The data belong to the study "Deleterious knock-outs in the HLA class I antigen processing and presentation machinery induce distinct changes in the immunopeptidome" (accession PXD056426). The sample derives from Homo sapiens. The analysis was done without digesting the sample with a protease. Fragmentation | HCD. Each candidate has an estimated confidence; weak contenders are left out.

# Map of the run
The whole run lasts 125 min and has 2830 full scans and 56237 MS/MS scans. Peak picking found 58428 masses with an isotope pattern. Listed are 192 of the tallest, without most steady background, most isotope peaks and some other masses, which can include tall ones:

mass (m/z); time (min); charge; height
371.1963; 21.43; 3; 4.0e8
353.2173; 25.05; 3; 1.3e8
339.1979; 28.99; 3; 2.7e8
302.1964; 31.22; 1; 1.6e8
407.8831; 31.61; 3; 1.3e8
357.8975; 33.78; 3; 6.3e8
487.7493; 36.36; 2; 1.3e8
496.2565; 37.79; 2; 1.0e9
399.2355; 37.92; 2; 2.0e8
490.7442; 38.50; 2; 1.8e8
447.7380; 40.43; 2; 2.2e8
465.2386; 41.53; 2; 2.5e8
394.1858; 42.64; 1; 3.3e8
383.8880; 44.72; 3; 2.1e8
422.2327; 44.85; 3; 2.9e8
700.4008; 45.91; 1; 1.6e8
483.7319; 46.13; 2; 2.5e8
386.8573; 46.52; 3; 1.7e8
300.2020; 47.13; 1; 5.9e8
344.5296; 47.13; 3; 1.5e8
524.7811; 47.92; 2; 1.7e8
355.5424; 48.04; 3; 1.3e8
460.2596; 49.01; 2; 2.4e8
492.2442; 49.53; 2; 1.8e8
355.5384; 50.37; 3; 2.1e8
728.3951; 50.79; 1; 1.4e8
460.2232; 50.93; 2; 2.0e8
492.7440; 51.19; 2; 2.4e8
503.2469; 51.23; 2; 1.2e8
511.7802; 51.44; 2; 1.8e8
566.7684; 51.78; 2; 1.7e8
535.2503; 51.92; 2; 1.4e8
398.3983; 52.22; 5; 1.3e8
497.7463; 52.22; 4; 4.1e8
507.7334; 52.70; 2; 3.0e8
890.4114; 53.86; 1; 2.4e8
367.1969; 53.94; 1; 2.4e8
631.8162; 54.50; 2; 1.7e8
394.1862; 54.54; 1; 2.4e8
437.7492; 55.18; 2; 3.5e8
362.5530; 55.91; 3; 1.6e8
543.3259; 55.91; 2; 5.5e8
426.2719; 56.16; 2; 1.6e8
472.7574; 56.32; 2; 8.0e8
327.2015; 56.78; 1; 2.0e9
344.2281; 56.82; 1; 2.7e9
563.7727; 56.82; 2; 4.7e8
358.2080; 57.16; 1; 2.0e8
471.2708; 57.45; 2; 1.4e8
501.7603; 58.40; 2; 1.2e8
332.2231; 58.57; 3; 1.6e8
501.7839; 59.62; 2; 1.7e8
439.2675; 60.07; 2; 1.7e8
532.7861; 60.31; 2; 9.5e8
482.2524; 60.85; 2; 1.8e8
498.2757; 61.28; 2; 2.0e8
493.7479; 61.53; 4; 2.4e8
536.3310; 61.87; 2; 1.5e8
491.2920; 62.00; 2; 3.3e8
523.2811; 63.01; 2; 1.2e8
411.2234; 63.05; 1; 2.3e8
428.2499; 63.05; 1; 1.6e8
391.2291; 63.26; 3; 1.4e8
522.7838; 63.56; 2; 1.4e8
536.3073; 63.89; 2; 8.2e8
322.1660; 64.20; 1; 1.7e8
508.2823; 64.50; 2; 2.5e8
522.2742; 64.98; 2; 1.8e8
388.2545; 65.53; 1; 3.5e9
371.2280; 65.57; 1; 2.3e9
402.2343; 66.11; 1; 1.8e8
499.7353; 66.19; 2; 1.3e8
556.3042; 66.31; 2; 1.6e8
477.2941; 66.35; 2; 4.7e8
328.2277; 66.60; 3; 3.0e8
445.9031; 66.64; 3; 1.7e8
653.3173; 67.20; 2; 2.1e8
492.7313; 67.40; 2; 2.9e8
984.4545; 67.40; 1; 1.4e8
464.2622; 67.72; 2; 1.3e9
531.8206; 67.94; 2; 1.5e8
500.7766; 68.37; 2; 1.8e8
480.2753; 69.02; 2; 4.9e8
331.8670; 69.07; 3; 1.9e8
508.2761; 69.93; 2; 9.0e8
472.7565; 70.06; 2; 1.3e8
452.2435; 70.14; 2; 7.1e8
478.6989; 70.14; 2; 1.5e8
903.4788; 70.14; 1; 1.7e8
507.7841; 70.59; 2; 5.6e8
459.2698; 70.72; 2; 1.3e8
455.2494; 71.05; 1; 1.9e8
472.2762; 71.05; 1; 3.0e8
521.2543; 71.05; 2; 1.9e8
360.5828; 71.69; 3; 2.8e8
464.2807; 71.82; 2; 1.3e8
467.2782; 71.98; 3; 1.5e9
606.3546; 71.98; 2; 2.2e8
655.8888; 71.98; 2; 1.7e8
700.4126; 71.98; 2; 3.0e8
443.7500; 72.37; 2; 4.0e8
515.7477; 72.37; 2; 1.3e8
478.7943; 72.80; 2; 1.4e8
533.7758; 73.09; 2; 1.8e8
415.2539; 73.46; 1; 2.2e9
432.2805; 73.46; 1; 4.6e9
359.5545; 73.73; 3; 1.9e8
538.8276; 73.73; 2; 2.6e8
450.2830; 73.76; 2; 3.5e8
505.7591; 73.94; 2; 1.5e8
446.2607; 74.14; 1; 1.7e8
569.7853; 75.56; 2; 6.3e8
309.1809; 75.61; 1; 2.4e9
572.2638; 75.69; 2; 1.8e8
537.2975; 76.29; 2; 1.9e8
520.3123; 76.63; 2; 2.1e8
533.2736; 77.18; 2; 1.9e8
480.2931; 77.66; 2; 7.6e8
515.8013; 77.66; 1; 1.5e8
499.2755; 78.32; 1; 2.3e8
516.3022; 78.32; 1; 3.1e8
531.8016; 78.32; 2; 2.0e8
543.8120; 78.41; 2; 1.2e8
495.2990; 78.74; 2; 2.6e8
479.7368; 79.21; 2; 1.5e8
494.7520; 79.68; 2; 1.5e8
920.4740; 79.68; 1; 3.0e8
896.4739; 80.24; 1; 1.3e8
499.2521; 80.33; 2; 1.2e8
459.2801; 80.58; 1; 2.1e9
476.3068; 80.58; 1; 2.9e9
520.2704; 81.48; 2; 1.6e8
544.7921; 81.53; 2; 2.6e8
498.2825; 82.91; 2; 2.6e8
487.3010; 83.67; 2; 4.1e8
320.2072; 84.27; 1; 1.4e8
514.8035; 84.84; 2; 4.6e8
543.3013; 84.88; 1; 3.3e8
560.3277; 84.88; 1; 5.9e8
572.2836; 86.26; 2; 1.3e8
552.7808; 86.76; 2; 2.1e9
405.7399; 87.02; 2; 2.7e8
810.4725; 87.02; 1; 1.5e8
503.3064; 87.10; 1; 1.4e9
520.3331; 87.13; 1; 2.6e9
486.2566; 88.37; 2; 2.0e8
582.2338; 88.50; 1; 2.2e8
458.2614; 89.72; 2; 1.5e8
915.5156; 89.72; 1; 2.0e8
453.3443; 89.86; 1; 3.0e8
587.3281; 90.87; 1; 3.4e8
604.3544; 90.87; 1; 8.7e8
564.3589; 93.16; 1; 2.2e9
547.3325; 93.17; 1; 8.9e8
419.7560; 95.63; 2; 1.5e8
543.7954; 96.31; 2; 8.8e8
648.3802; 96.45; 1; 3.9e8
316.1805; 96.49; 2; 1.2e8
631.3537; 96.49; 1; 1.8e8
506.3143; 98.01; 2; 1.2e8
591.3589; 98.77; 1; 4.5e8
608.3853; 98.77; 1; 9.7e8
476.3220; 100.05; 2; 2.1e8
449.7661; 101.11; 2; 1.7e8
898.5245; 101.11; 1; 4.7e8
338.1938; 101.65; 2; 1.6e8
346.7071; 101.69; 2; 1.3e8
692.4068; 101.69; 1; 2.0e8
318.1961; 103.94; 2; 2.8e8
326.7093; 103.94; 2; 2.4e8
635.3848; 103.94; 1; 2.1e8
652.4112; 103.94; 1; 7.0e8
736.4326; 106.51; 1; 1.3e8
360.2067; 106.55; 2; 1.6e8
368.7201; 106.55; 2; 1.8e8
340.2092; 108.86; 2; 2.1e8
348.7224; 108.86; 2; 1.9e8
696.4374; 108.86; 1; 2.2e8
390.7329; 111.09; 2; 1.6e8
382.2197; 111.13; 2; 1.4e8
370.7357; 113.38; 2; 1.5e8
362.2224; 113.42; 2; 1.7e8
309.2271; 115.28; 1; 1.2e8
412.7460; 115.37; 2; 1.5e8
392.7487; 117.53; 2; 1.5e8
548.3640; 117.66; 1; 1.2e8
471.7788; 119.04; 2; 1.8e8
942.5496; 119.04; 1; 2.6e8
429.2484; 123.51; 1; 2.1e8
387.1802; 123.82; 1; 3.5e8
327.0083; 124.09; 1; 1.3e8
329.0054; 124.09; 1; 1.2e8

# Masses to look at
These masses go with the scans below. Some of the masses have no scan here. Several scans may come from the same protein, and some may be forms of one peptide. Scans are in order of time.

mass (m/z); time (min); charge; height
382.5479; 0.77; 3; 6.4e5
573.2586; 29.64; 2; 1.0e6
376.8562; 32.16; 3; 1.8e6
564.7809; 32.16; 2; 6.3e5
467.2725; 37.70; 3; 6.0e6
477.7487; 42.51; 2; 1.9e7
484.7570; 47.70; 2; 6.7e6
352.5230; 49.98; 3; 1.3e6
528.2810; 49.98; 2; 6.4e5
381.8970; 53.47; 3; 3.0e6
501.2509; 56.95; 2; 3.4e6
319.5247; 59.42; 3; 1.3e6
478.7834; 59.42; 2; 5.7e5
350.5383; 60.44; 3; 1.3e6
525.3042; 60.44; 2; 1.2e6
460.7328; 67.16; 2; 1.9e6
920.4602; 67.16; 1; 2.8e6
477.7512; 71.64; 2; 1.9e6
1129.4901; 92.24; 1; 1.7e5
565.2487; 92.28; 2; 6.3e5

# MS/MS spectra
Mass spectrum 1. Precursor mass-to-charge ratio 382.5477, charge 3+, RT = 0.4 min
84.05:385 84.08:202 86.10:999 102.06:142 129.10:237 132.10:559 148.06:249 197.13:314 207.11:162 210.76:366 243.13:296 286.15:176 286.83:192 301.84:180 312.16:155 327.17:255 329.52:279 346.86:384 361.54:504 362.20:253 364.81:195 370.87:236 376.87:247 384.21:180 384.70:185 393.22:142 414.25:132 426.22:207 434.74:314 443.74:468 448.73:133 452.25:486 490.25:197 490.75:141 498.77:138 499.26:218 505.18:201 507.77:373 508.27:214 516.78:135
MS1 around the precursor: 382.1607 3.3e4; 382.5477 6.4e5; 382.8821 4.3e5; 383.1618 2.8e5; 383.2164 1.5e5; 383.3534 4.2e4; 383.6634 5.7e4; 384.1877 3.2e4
Plausible peptides:
1. REKEKNTQL, 0.99
Source protein: Homer protein homolog 2 (HOMER2, Q9NSB8)
Labelled peaks:
m/z 84.05: E-18 immonium
m/z 84.08: K-17 immonium
m/z 86.10: L/I immonium
m/z 102.06: E immonium
m/z 132.10: y1
m/z 243.13: y2-17
m/z 286.15: b2
m/z 376.87: prec-17^3+
m/z 384.21: b6-18^2+
m/z 384.70: b6-17^2+
m/z 393.22: b6^2+
m/z 414.25: b3
m/z 434.74: b7-18^2+
m/z 443.74: b7^2+
m/z 498.77: b8-18^2+
m/z 499.26: b8-17^2+
m/z 507.77: b8^2+

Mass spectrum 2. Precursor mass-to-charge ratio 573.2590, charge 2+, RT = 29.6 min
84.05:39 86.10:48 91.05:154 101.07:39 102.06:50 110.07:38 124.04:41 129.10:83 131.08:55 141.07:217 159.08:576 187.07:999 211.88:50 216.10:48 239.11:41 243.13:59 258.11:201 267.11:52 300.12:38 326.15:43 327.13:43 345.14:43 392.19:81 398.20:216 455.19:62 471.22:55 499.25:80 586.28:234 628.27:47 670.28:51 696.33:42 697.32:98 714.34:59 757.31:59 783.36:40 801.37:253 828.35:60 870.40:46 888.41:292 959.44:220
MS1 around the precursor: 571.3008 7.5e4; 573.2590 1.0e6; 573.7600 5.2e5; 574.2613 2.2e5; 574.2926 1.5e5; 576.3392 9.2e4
Plausible peptides:
1. GEASSQSTHEL, 0.99
Source protein: Pleckstrin homology domain-containing family G member 1 (PLEKHG1, Q9ULL1)
Labelled peaks:
m/z 84.05: E-18 immonium
m/z 86.10: L/I immonium
m/z 101.07: Q immonium
m/z 102.06: E immonium
m/z 110.07: H immonium
m/z 159.08: a2
m/z 187.07: b2
m/z 216.10: int SQ
m/z 239.11: int TH
m/z 243.13: y2-18
m/z 258.11: b3
m/z 267.11: int HE
m/z 326.15: int STH
m/z 327.13: b4-18
m/z 345.14: b4
m/z 392.19: y7-18^2+
m/z 398.20: y3
m/z 455.19: int STHE
m/z 471.22: y9-18^2+
m/z 499.25: y4
m/z 586.28: y5
m/z 696.33: y6-18
m/z 697.32: y6-17
m/z 714.34: y6
m/z 783.36: y7-18
m/z 801.37: y7
m/z 870.40: y8-18
m/z 888.41: y8
m/z 959.44: y9

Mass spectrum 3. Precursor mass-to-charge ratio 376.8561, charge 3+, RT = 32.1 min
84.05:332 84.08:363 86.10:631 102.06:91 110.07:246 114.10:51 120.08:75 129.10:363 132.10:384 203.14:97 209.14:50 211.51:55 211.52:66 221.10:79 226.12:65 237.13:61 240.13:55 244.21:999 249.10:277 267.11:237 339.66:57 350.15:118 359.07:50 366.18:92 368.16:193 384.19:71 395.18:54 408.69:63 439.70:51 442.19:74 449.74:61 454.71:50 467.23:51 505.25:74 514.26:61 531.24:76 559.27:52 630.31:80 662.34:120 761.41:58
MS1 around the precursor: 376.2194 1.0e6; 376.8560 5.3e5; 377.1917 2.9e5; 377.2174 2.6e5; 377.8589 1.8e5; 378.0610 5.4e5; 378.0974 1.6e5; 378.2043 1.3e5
Plausible peptides:
1. TEHVSDKEAL, 0.99
Source protein: Integral membrane protein 2C (ITM2C, Q9NQX7)
Labelled peaks:
m/z 84.05: E-18 immonium
m/z 84.08: K-17 immonium
m/z 86.10: L/I immonium
m/z 102.06: E immonium
m/z 110.07: H immonium
m/z 132.10: y1
m/z 203.14: y2
m/z 350.15: b3-18
m/z 366.18: int EHV
m/z 368.16: b3
m/z 449.74: y8^2+
m/z 454.71: b8-18^2+
m/z 467.23: b4
m/z 505.25: y9-18^2+
m/z 514.26: y9^2+
m/z 662.34: y6
m/z 761.41: y7

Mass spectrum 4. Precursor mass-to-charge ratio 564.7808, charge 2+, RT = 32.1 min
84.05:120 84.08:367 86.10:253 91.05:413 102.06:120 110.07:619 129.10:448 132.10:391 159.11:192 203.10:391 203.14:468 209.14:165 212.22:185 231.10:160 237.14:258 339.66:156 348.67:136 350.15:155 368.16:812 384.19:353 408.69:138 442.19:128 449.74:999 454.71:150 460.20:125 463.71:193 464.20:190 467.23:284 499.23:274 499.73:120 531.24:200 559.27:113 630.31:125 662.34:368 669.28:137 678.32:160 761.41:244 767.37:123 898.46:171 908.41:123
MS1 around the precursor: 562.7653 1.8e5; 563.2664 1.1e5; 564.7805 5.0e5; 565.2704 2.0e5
Same neutral mass as scan 3, at another charge and at about the same time. Recurring here: scan 3's b3, b4, y1, y2, y6, y7 and y8^2+.
Plausible peptides:
1. TEHVSDKEAL, 0.99
Source protein: Integral membrane protein 2C (ITM2C, Q9NQX7)
Labelled peaks:
m/z 84.05: E-18 immonium
m/z 84.08: K-17 immonium
m/z 86.10: L/I immonium
m/z 102.06: E immonium
m/z 110.07: H immonium
m/z 132.10: y1
m/z 203.10: a2
m/z 203.14: y2
m/z 209.14: int HV-28
m/z 231.10: b2
m/z 237.14: int HV
m/z 350.15: b3-18
m/z 368.16: b3
m/z 449.74: y8^2+
m/z 454.71: b8-18^2+
m/z 460.20: int SDKE
m/z 463.71: b8^2+
m/z 467.23: b4
m/z 499.23: b9^2+
m/z 662.34: y6
m/z 669.28: b6
m/z 761.41: y7
m/z 898.46: y8
m/z 908.41: b8-18

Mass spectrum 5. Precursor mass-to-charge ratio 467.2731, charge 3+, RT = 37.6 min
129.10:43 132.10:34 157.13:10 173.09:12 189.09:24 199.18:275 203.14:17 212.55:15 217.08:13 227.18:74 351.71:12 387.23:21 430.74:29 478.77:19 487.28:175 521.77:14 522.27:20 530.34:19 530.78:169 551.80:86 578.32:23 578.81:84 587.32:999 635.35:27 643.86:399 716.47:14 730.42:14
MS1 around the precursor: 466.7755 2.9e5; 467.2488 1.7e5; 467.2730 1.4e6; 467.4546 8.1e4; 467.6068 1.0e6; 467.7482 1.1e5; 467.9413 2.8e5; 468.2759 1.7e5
Plausible peptides:
1. LLAESRAEKNRL, 0.98
Source protein: Sulfhydryl oxidase 1 (QSOX1, O00391)
Labelled peaks:
m/z 132.10: y1
m/z 189.09: int ES-28
m/z 199.18: a2
m/z 217.08: int ES
m/z 227.18: b2
m/z 478.77: y8-17^2+
m/z 487.28: y8^2+
m/z 530.34: y4
m/z 551.80: y9^2+
m/z 578.32: y10-18^2+
m/z 578.81: y10-17^2+
m/z 587.32: y10^2+
m/z 635.35: y11-17^2+
m/z 643.86: y11^2+
m/z 730.42: y6

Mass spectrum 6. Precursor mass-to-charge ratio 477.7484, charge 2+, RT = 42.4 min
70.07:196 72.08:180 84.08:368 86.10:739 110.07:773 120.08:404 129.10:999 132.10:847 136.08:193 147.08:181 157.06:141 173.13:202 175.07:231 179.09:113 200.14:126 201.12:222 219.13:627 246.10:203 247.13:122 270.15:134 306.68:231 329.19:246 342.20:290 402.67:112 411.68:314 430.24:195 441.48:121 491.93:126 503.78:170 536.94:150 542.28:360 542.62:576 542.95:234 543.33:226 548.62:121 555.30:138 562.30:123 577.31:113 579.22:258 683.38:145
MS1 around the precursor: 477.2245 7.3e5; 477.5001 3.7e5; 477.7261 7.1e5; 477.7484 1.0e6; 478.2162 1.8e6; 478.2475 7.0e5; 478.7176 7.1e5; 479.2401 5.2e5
Plausible peptides:
1. KAFSQSSSL, 0.99
Source protein: Zinc finger protein 664 (ZNF664, Q8N3J9) (or a close relative)
Labelled peaks:
m/z 84.08: K-17 immonium
m/z 86.10: L/I immonium
m/z 120.08: F immonium
m/z 132.10: y1
m/z 200.14: b2
m/z 201.12: y2-18
m/z 219.13: y2
m/z 329.19: b3-18
m/z 562.30: b5

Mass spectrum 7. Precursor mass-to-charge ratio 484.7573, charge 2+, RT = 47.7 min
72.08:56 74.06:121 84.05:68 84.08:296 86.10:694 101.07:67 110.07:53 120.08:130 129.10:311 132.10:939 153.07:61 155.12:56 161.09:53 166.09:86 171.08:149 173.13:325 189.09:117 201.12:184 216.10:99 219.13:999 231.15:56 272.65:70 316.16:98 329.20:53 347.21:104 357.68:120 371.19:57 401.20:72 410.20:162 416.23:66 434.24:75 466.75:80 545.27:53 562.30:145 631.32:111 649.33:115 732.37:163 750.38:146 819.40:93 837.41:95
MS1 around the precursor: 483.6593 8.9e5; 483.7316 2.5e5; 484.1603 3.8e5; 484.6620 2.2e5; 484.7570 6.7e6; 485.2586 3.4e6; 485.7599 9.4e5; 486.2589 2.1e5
Plausible peptides:
1. KAFSQSTSL, 0.99
Source protein: Zinc finger protein 664 (ZNF664, Q8N3J9)
Labelled peaks:
m/z 74.06: T immonium
m/z 84.05: Q-17 immonium
m/z 84.08: K-17 immonium
m/z 86.10: L/I immonium
m/z 101.07: Q immonium
m/z 120.08: F immonium
m/z 132.10: y1
m/z 161.09: int ST-28
m/z 171.08: int ST-18
m/z 189.09: int ST
m/z 201.12: y2-18
m/z 216.10: int SQ
m/z 219.13: y2
m/z 272.65: b5-18^2+
m/z 316.16: b6-18^2+
m/z 329.20: b3-18
m/z 347.21: b3
m/z 410.20: b8-18^2+
m/z 416.23: b4-18
m/z 434.24: b4
m/z 545.27: b5-17
m/z 562.30: b5
m/z 631.32: b6-18
m/z 649.33: b6
m/z 732.37: b7-18
m/z 750.38: b7
m/z 819.40: b8-18
m/z 837.41: b8

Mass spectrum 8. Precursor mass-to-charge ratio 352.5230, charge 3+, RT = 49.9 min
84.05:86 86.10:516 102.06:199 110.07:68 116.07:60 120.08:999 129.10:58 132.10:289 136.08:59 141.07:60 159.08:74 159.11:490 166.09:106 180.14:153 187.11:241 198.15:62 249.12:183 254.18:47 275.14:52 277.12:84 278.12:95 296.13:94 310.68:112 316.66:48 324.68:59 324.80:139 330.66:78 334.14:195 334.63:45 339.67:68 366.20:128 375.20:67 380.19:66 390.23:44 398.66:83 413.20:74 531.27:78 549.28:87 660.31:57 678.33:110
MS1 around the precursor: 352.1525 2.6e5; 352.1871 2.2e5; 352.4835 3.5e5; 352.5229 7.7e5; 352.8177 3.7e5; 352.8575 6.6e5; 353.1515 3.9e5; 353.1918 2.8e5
Plausible peptides:
1. FEGPKHEVL, 0.98
Source protein: Probable ATP-dependent RNA helicase DHX40 (DHX40, Q8IX18)
Labelled peaks:
m/z 84.05: E-18 immonium
m/z 86.10: L/I immonium
m/z 102.06: E immonium
m/z 110.07: H immonium
m/z 120.08: F immonium
m/z 132.10: y1
m/z 249.12: a2
m/z 277.12: b2
m/z 334.14: b3
m/z 390.23: y7^2+
m/z 413.20: b7^2+
m/z 678.33: b6-18

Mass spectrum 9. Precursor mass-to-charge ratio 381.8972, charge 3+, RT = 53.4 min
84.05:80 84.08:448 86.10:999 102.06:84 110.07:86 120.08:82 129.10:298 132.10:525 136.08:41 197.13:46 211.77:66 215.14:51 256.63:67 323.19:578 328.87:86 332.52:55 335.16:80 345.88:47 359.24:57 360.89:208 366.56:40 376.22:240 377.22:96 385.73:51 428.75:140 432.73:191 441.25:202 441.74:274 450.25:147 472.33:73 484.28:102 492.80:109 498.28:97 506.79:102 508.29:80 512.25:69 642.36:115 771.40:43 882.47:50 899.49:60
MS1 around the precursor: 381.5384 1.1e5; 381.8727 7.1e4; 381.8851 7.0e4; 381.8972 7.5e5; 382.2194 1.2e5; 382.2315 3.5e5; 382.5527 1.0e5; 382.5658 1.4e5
Plausible peptides:
1. KERDLKEIL, 0.99
Source protein: DCC-interacting protein 13-alpha (APPL1, Q9UKG1)
Labelled peaks:
m/z 84.05: E-18 immonium
m/z 84.08: K-17 immonium
m/z 86.10: L/I immonium
m/z 102.06: E immonium
m/z 132.10: y1
m/z 256.63: b4-17^2+
m/z 376.22: prec-17^3+
m/z 377.22: b6-17^2+
m/z 385.73: b6^2+
m/z 441.25: b7-18^2+
m/z 441.74: b7-17^2+
m/z 450.25: b7^2+
m/z 498.28: b8-17^2+
m/z 506.79: b8^2+
m/z 508.29: y8^2+
m/z 512.25: b4-17
m/z 642.36: b5
m/z 882.47: b7-17
m/z 899.49: b7

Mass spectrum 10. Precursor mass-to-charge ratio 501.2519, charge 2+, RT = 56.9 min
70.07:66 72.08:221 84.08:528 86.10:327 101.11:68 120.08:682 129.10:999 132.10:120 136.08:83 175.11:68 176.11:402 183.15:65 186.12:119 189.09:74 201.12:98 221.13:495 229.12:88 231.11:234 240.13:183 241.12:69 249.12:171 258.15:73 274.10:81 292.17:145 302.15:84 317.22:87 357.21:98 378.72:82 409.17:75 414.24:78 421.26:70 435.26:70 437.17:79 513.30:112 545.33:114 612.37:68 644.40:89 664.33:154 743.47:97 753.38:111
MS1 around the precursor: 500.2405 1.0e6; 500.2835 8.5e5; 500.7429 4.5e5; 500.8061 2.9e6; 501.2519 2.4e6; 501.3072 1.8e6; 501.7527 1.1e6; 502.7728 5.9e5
Plausible peptides:
1. FTASDYKVA, 0.90
Source protein: Mortality factor 4-like protein 2 (MORF4L2, Q15014)
Labelled peaks:
m/z 72.08: V immonium
m/z 84.08: K-17 immonium
m/z 101.11: K immonium
m/z 120.08: F immonium
m/z 136.08: Y immonium
m/z 221.13: a2
m/z 231.11: b2-18
m/z 249.12: b2
m/z 274.10: int ASD
m/z 292.17: a3
m/z 302.15: b3-18
m/z 317.22: y3
m/z 437.17: int ASDY
m/z 664.33: y6-18
m/z 753.38: y7
Likely interfering peptide: KEVVGKDLL, charge 2, m/z 500.81; its peaks: y1 132.10, b2 258.15, b3 357.21, b5 513.30, y5 545.33, y6 644.40, y7 743.47

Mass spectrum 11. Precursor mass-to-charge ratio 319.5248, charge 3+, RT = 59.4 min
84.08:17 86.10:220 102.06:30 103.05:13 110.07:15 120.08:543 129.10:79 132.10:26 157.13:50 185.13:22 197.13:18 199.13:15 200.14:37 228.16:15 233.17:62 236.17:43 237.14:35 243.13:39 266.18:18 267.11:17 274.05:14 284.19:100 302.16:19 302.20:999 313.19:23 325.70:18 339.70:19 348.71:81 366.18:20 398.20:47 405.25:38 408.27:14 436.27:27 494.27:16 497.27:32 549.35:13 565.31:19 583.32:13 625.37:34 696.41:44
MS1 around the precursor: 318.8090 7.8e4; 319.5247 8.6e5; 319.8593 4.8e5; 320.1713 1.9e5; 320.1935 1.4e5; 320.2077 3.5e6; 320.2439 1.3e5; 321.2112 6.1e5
Plausible peptides:
1. FLAKVHEL, 0.99
Source protein: Intermediate filament family orphan 2 (IFFO2, Q5TF58) (or a close relative)
Labelled peaks:
m/z 84.08: K-17 immonium
m/z 86.10: L/I immonium
m/z 102.06: E immonium
m/z 110.07: H immonium
m/z 120.08: F immonium
m/z 132.10: y1
m/z 157.13: int LA-28
m/z 185.13: int LA
m/z 233.17: a2
m/z 237.14: int VH
m/z 243.13: y2-18
m/z 267.11: int HE
m/z 313.19: y5^2+
m/z 339.70: y6-18^2+
m/z 348.71: y6^2+
m/z 366.18: int VHE
m/z 398.20: y3
m/z 405.25: y7^2+
m/z 436.27: int AKVH
m/z 494.27: int KVHE
m/z 497.27: y4
m/z 625.37: y5

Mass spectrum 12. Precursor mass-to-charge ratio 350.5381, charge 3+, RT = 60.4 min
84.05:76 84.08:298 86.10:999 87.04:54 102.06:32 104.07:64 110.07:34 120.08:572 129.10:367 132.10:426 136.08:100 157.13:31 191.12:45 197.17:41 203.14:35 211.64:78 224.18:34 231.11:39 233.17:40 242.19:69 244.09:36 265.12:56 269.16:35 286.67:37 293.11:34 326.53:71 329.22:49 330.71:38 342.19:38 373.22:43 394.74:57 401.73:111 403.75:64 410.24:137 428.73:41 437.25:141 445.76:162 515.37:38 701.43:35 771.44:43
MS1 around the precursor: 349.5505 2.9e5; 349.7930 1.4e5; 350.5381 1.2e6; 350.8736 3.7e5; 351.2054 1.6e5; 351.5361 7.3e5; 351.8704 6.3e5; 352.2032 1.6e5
Plausible peptides:
1. KLSKDQFAL, 0.99
Source protein: Epidermal growth factor receptor substrate 15-like 1 (EPS15L1, Q9UBC2) (or a close relative)
Labelled peaks:
m/z 84.05: Q-17 immonium
m/z 84.08: K-17 immonium
m/z 86.10: L/I immonium
m/z 120.08: F immonium
m/z 132.10: y1
m/z 203.14: y2
m/z 224.18: b2-18
m/z 242.19: b2
m/z 244.09: int DQ
m/z 286.67: b5^2+
m/z 329.22: b3
m/z 342.19: b6-17^2+

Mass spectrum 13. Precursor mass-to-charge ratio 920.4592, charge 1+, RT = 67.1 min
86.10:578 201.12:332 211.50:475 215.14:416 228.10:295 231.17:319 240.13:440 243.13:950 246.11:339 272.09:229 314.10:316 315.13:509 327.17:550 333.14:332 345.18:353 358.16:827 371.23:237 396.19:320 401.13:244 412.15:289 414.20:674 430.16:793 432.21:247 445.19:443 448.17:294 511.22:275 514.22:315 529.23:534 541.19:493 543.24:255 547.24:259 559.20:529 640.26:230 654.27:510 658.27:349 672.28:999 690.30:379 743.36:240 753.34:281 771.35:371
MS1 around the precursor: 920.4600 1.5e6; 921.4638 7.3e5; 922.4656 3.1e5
Plausible peptides:
1. LEDSSGTVL, 0.99
Source protein: Angiomotin-like protein 2 (AMOTL2, Q9Y2J4)
Labelled peaks:
m/z 86.10: L/I immonium
m/z 215.14: a2
m/z 228.10: int SGT-18
m/z 231.17: y2
m/z 243.13: b2
m/z 246.11: int SGT
m/z 333.14: int SSGT
m/z 345.18: int SGTV
m/z 358.16: b3
m/z 371.23: y4-18
m/z 445.19: b4
m/z 514.22: b5-18
m/z 672.28: b7-18
m/z 690.30: b7
m/z 771.35: b8-18

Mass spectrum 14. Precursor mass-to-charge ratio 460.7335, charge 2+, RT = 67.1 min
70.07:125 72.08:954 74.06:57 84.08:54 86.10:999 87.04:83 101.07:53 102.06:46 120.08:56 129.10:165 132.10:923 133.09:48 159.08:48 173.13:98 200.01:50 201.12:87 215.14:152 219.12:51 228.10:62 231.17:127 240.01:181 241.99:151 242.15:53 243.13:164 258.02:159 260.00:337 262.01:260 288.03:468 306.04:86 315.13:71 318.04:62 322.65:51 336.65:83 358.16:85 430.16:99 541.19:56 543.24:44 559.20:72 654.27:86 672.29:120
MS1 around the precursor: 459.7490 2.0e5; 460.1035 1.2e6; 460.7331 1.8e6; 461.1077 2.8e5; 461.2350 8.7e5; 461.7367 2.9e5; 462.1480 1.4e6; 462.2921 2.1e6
Same neutral mass as scan 13, at another charge and at about the same time. Shared peaks include that scan's b2, b3 and y2.
Plausible peptides:
1. LEDSSGTVL, 0.90
2. ELDTSSGVL, 0.05
Different peptides fit this precursor.
Source protein: Angiomotin-like protein 2 (AMOTL2, Q9Y2J4)
Labelled peaks (best match):
m/z 72.08: V immonium
m/z 74.06: T immonium
m/z 86.10: L/I immonium
m/z 102.06: E immonium
m/z 132.10: y1
m/z 159.08: int GT
m/z 173.13: int TV-28
m/z 201.12: int TV
m/z 215.14: a2
m/z 231.17: y2
m/z 243.13: b2
m/z 358.16: b3
m/z 672.29: b7-18

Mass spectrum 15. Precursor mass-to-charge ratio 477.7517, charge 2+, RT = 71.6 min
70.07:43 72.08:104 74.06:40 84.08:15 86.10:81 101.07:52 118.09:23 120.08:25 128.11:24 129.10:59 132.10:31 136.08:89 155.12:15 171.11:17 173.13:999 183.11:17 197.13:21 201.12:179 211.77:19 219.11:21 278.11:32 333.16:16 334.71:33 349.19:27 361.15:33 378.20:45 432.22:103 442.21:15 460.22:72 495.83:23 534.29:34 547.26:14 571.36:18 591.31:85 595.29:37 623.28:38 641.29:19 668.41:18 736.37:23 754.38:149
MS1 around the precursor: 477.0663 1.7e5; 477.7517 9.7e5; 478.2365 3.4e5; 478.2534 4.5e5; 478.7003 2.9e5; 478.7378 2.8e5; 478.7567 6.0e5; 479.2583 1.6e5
Plausible peptides:
1. SLCVGLYSL, 0.90
Source protein: Sulfhydryl oxidase 1 (QSOX1, O00391)
Labelled peaks:
m/z 72.08: V immonium
m/z 86.10: L/I immonium
m/z 132.10: y1
m/z 136.08: Y immonium
m/z 171.11: int GL
m/z 173.13: a2
m/z 183.11: b2-18
m/z 201.12: b2
m/z 432.22: a5
m/z 442.21: b5-18
m/z 460.22: b5
m/z 534.29: y5-18
m/z 736.37: b7
m/z 754.38: y7

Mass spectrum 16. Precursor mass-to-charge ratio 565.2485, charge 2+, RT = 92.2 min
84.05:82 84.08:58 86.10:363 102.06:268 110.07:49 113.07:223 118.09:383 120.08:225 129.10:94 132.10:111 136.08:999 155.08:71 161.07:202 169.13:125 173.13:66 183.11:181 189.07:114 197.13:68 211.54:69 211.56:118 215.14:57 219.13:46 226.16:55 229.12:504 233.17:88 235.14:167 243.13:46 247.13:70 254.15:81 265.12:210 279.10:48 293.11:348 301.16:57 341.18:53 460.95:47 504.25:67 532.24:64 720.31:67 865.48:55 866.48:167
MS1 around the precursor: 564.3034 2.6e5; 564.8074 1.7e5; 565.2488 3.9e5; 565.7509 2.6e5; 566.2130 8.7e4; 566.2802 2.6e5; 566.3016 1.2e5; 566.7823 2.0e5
Plausible peptides:
1. GMYDGPVYEV, 0.90
Source protein: Dihydropyrimidinase-related protein 1 (CRMP1, Q14194)
Labelled peaks:
m/z 84.05: E-18 immonium
m/z 102.06: E immonium
m/z 118.09: y1
m/z 136.08: Y immonium
m/z 161.07: a2
m/z 189.07: b2
m/z 229.12: y2-18
m/z 247.13: y2
m/z 254.15: int GPV
m/z 720.31: b7

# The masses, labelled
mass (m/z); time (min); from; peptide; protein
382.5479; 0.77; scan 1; REKEKNTQL; HOMER2
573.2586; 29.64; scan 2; GEASSQSTHEL; PLEKHG1
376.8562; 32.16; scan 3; TEHVSDKEAL; ITM2C
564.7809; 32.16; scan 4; TEHVSDKEAL; ITM2C
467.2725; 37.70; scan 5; LLAESRAEKNRL; QSOX1
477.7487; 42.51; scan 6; KAFSQSSSL; ZNF664 (or a close relative)
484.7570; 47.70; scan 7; KAFSQSTSL; ZNF664
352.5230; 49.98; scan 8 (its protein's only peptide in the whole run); FEGPKHEVL; DHX40 (rests on one peptide)
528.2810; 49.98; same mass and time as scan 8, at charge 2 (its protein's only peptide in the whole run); FEGPKHEVL; DHX40 (rests on one peptide)
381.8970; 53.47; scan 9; KERDLKEIL; APPL1
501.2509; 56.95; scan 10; FTASDYKVA; MORF4L2
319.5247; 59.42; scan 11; FLAKVHEL; IFFO2 (or a close relative)
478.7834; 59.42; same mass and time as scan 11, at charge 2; FLAKVHEL; IFFO2 (or a close relative)
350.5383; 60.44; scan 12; KLSKDQFAL; EPS15L1 (or a close relative)
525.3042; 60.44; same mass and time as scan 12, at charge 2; KLSKDQFAL; EPS15L1 (or a close relative)
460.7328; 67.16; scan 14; LEDSSGTVL; AMOTL2
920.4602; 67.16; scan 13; LEDSSGTVL; AMOTL2
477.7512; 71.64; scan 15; SLCVGLYSL; QSOX1
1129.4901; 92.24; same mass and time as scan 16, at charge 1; GMYDGPVYEV; CRMP1
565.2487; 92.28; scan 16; GMYDGPVYEV; CRMP1

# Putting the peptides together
- Scans 5 and 15: 2 peptides of Sulfhydryl oxidase 1 (QSOX1, O00391). These scans cover residues 651-662 and 711-719 of its 747 residues.
- Scans 6 and 7: 2 peptides of Zinc finger protein 664 (ZNF664, Q8N3J9). These scans cover residues 178-186 and 234-242 of its 261 residues. 1 of the peptides could also come from a close relative.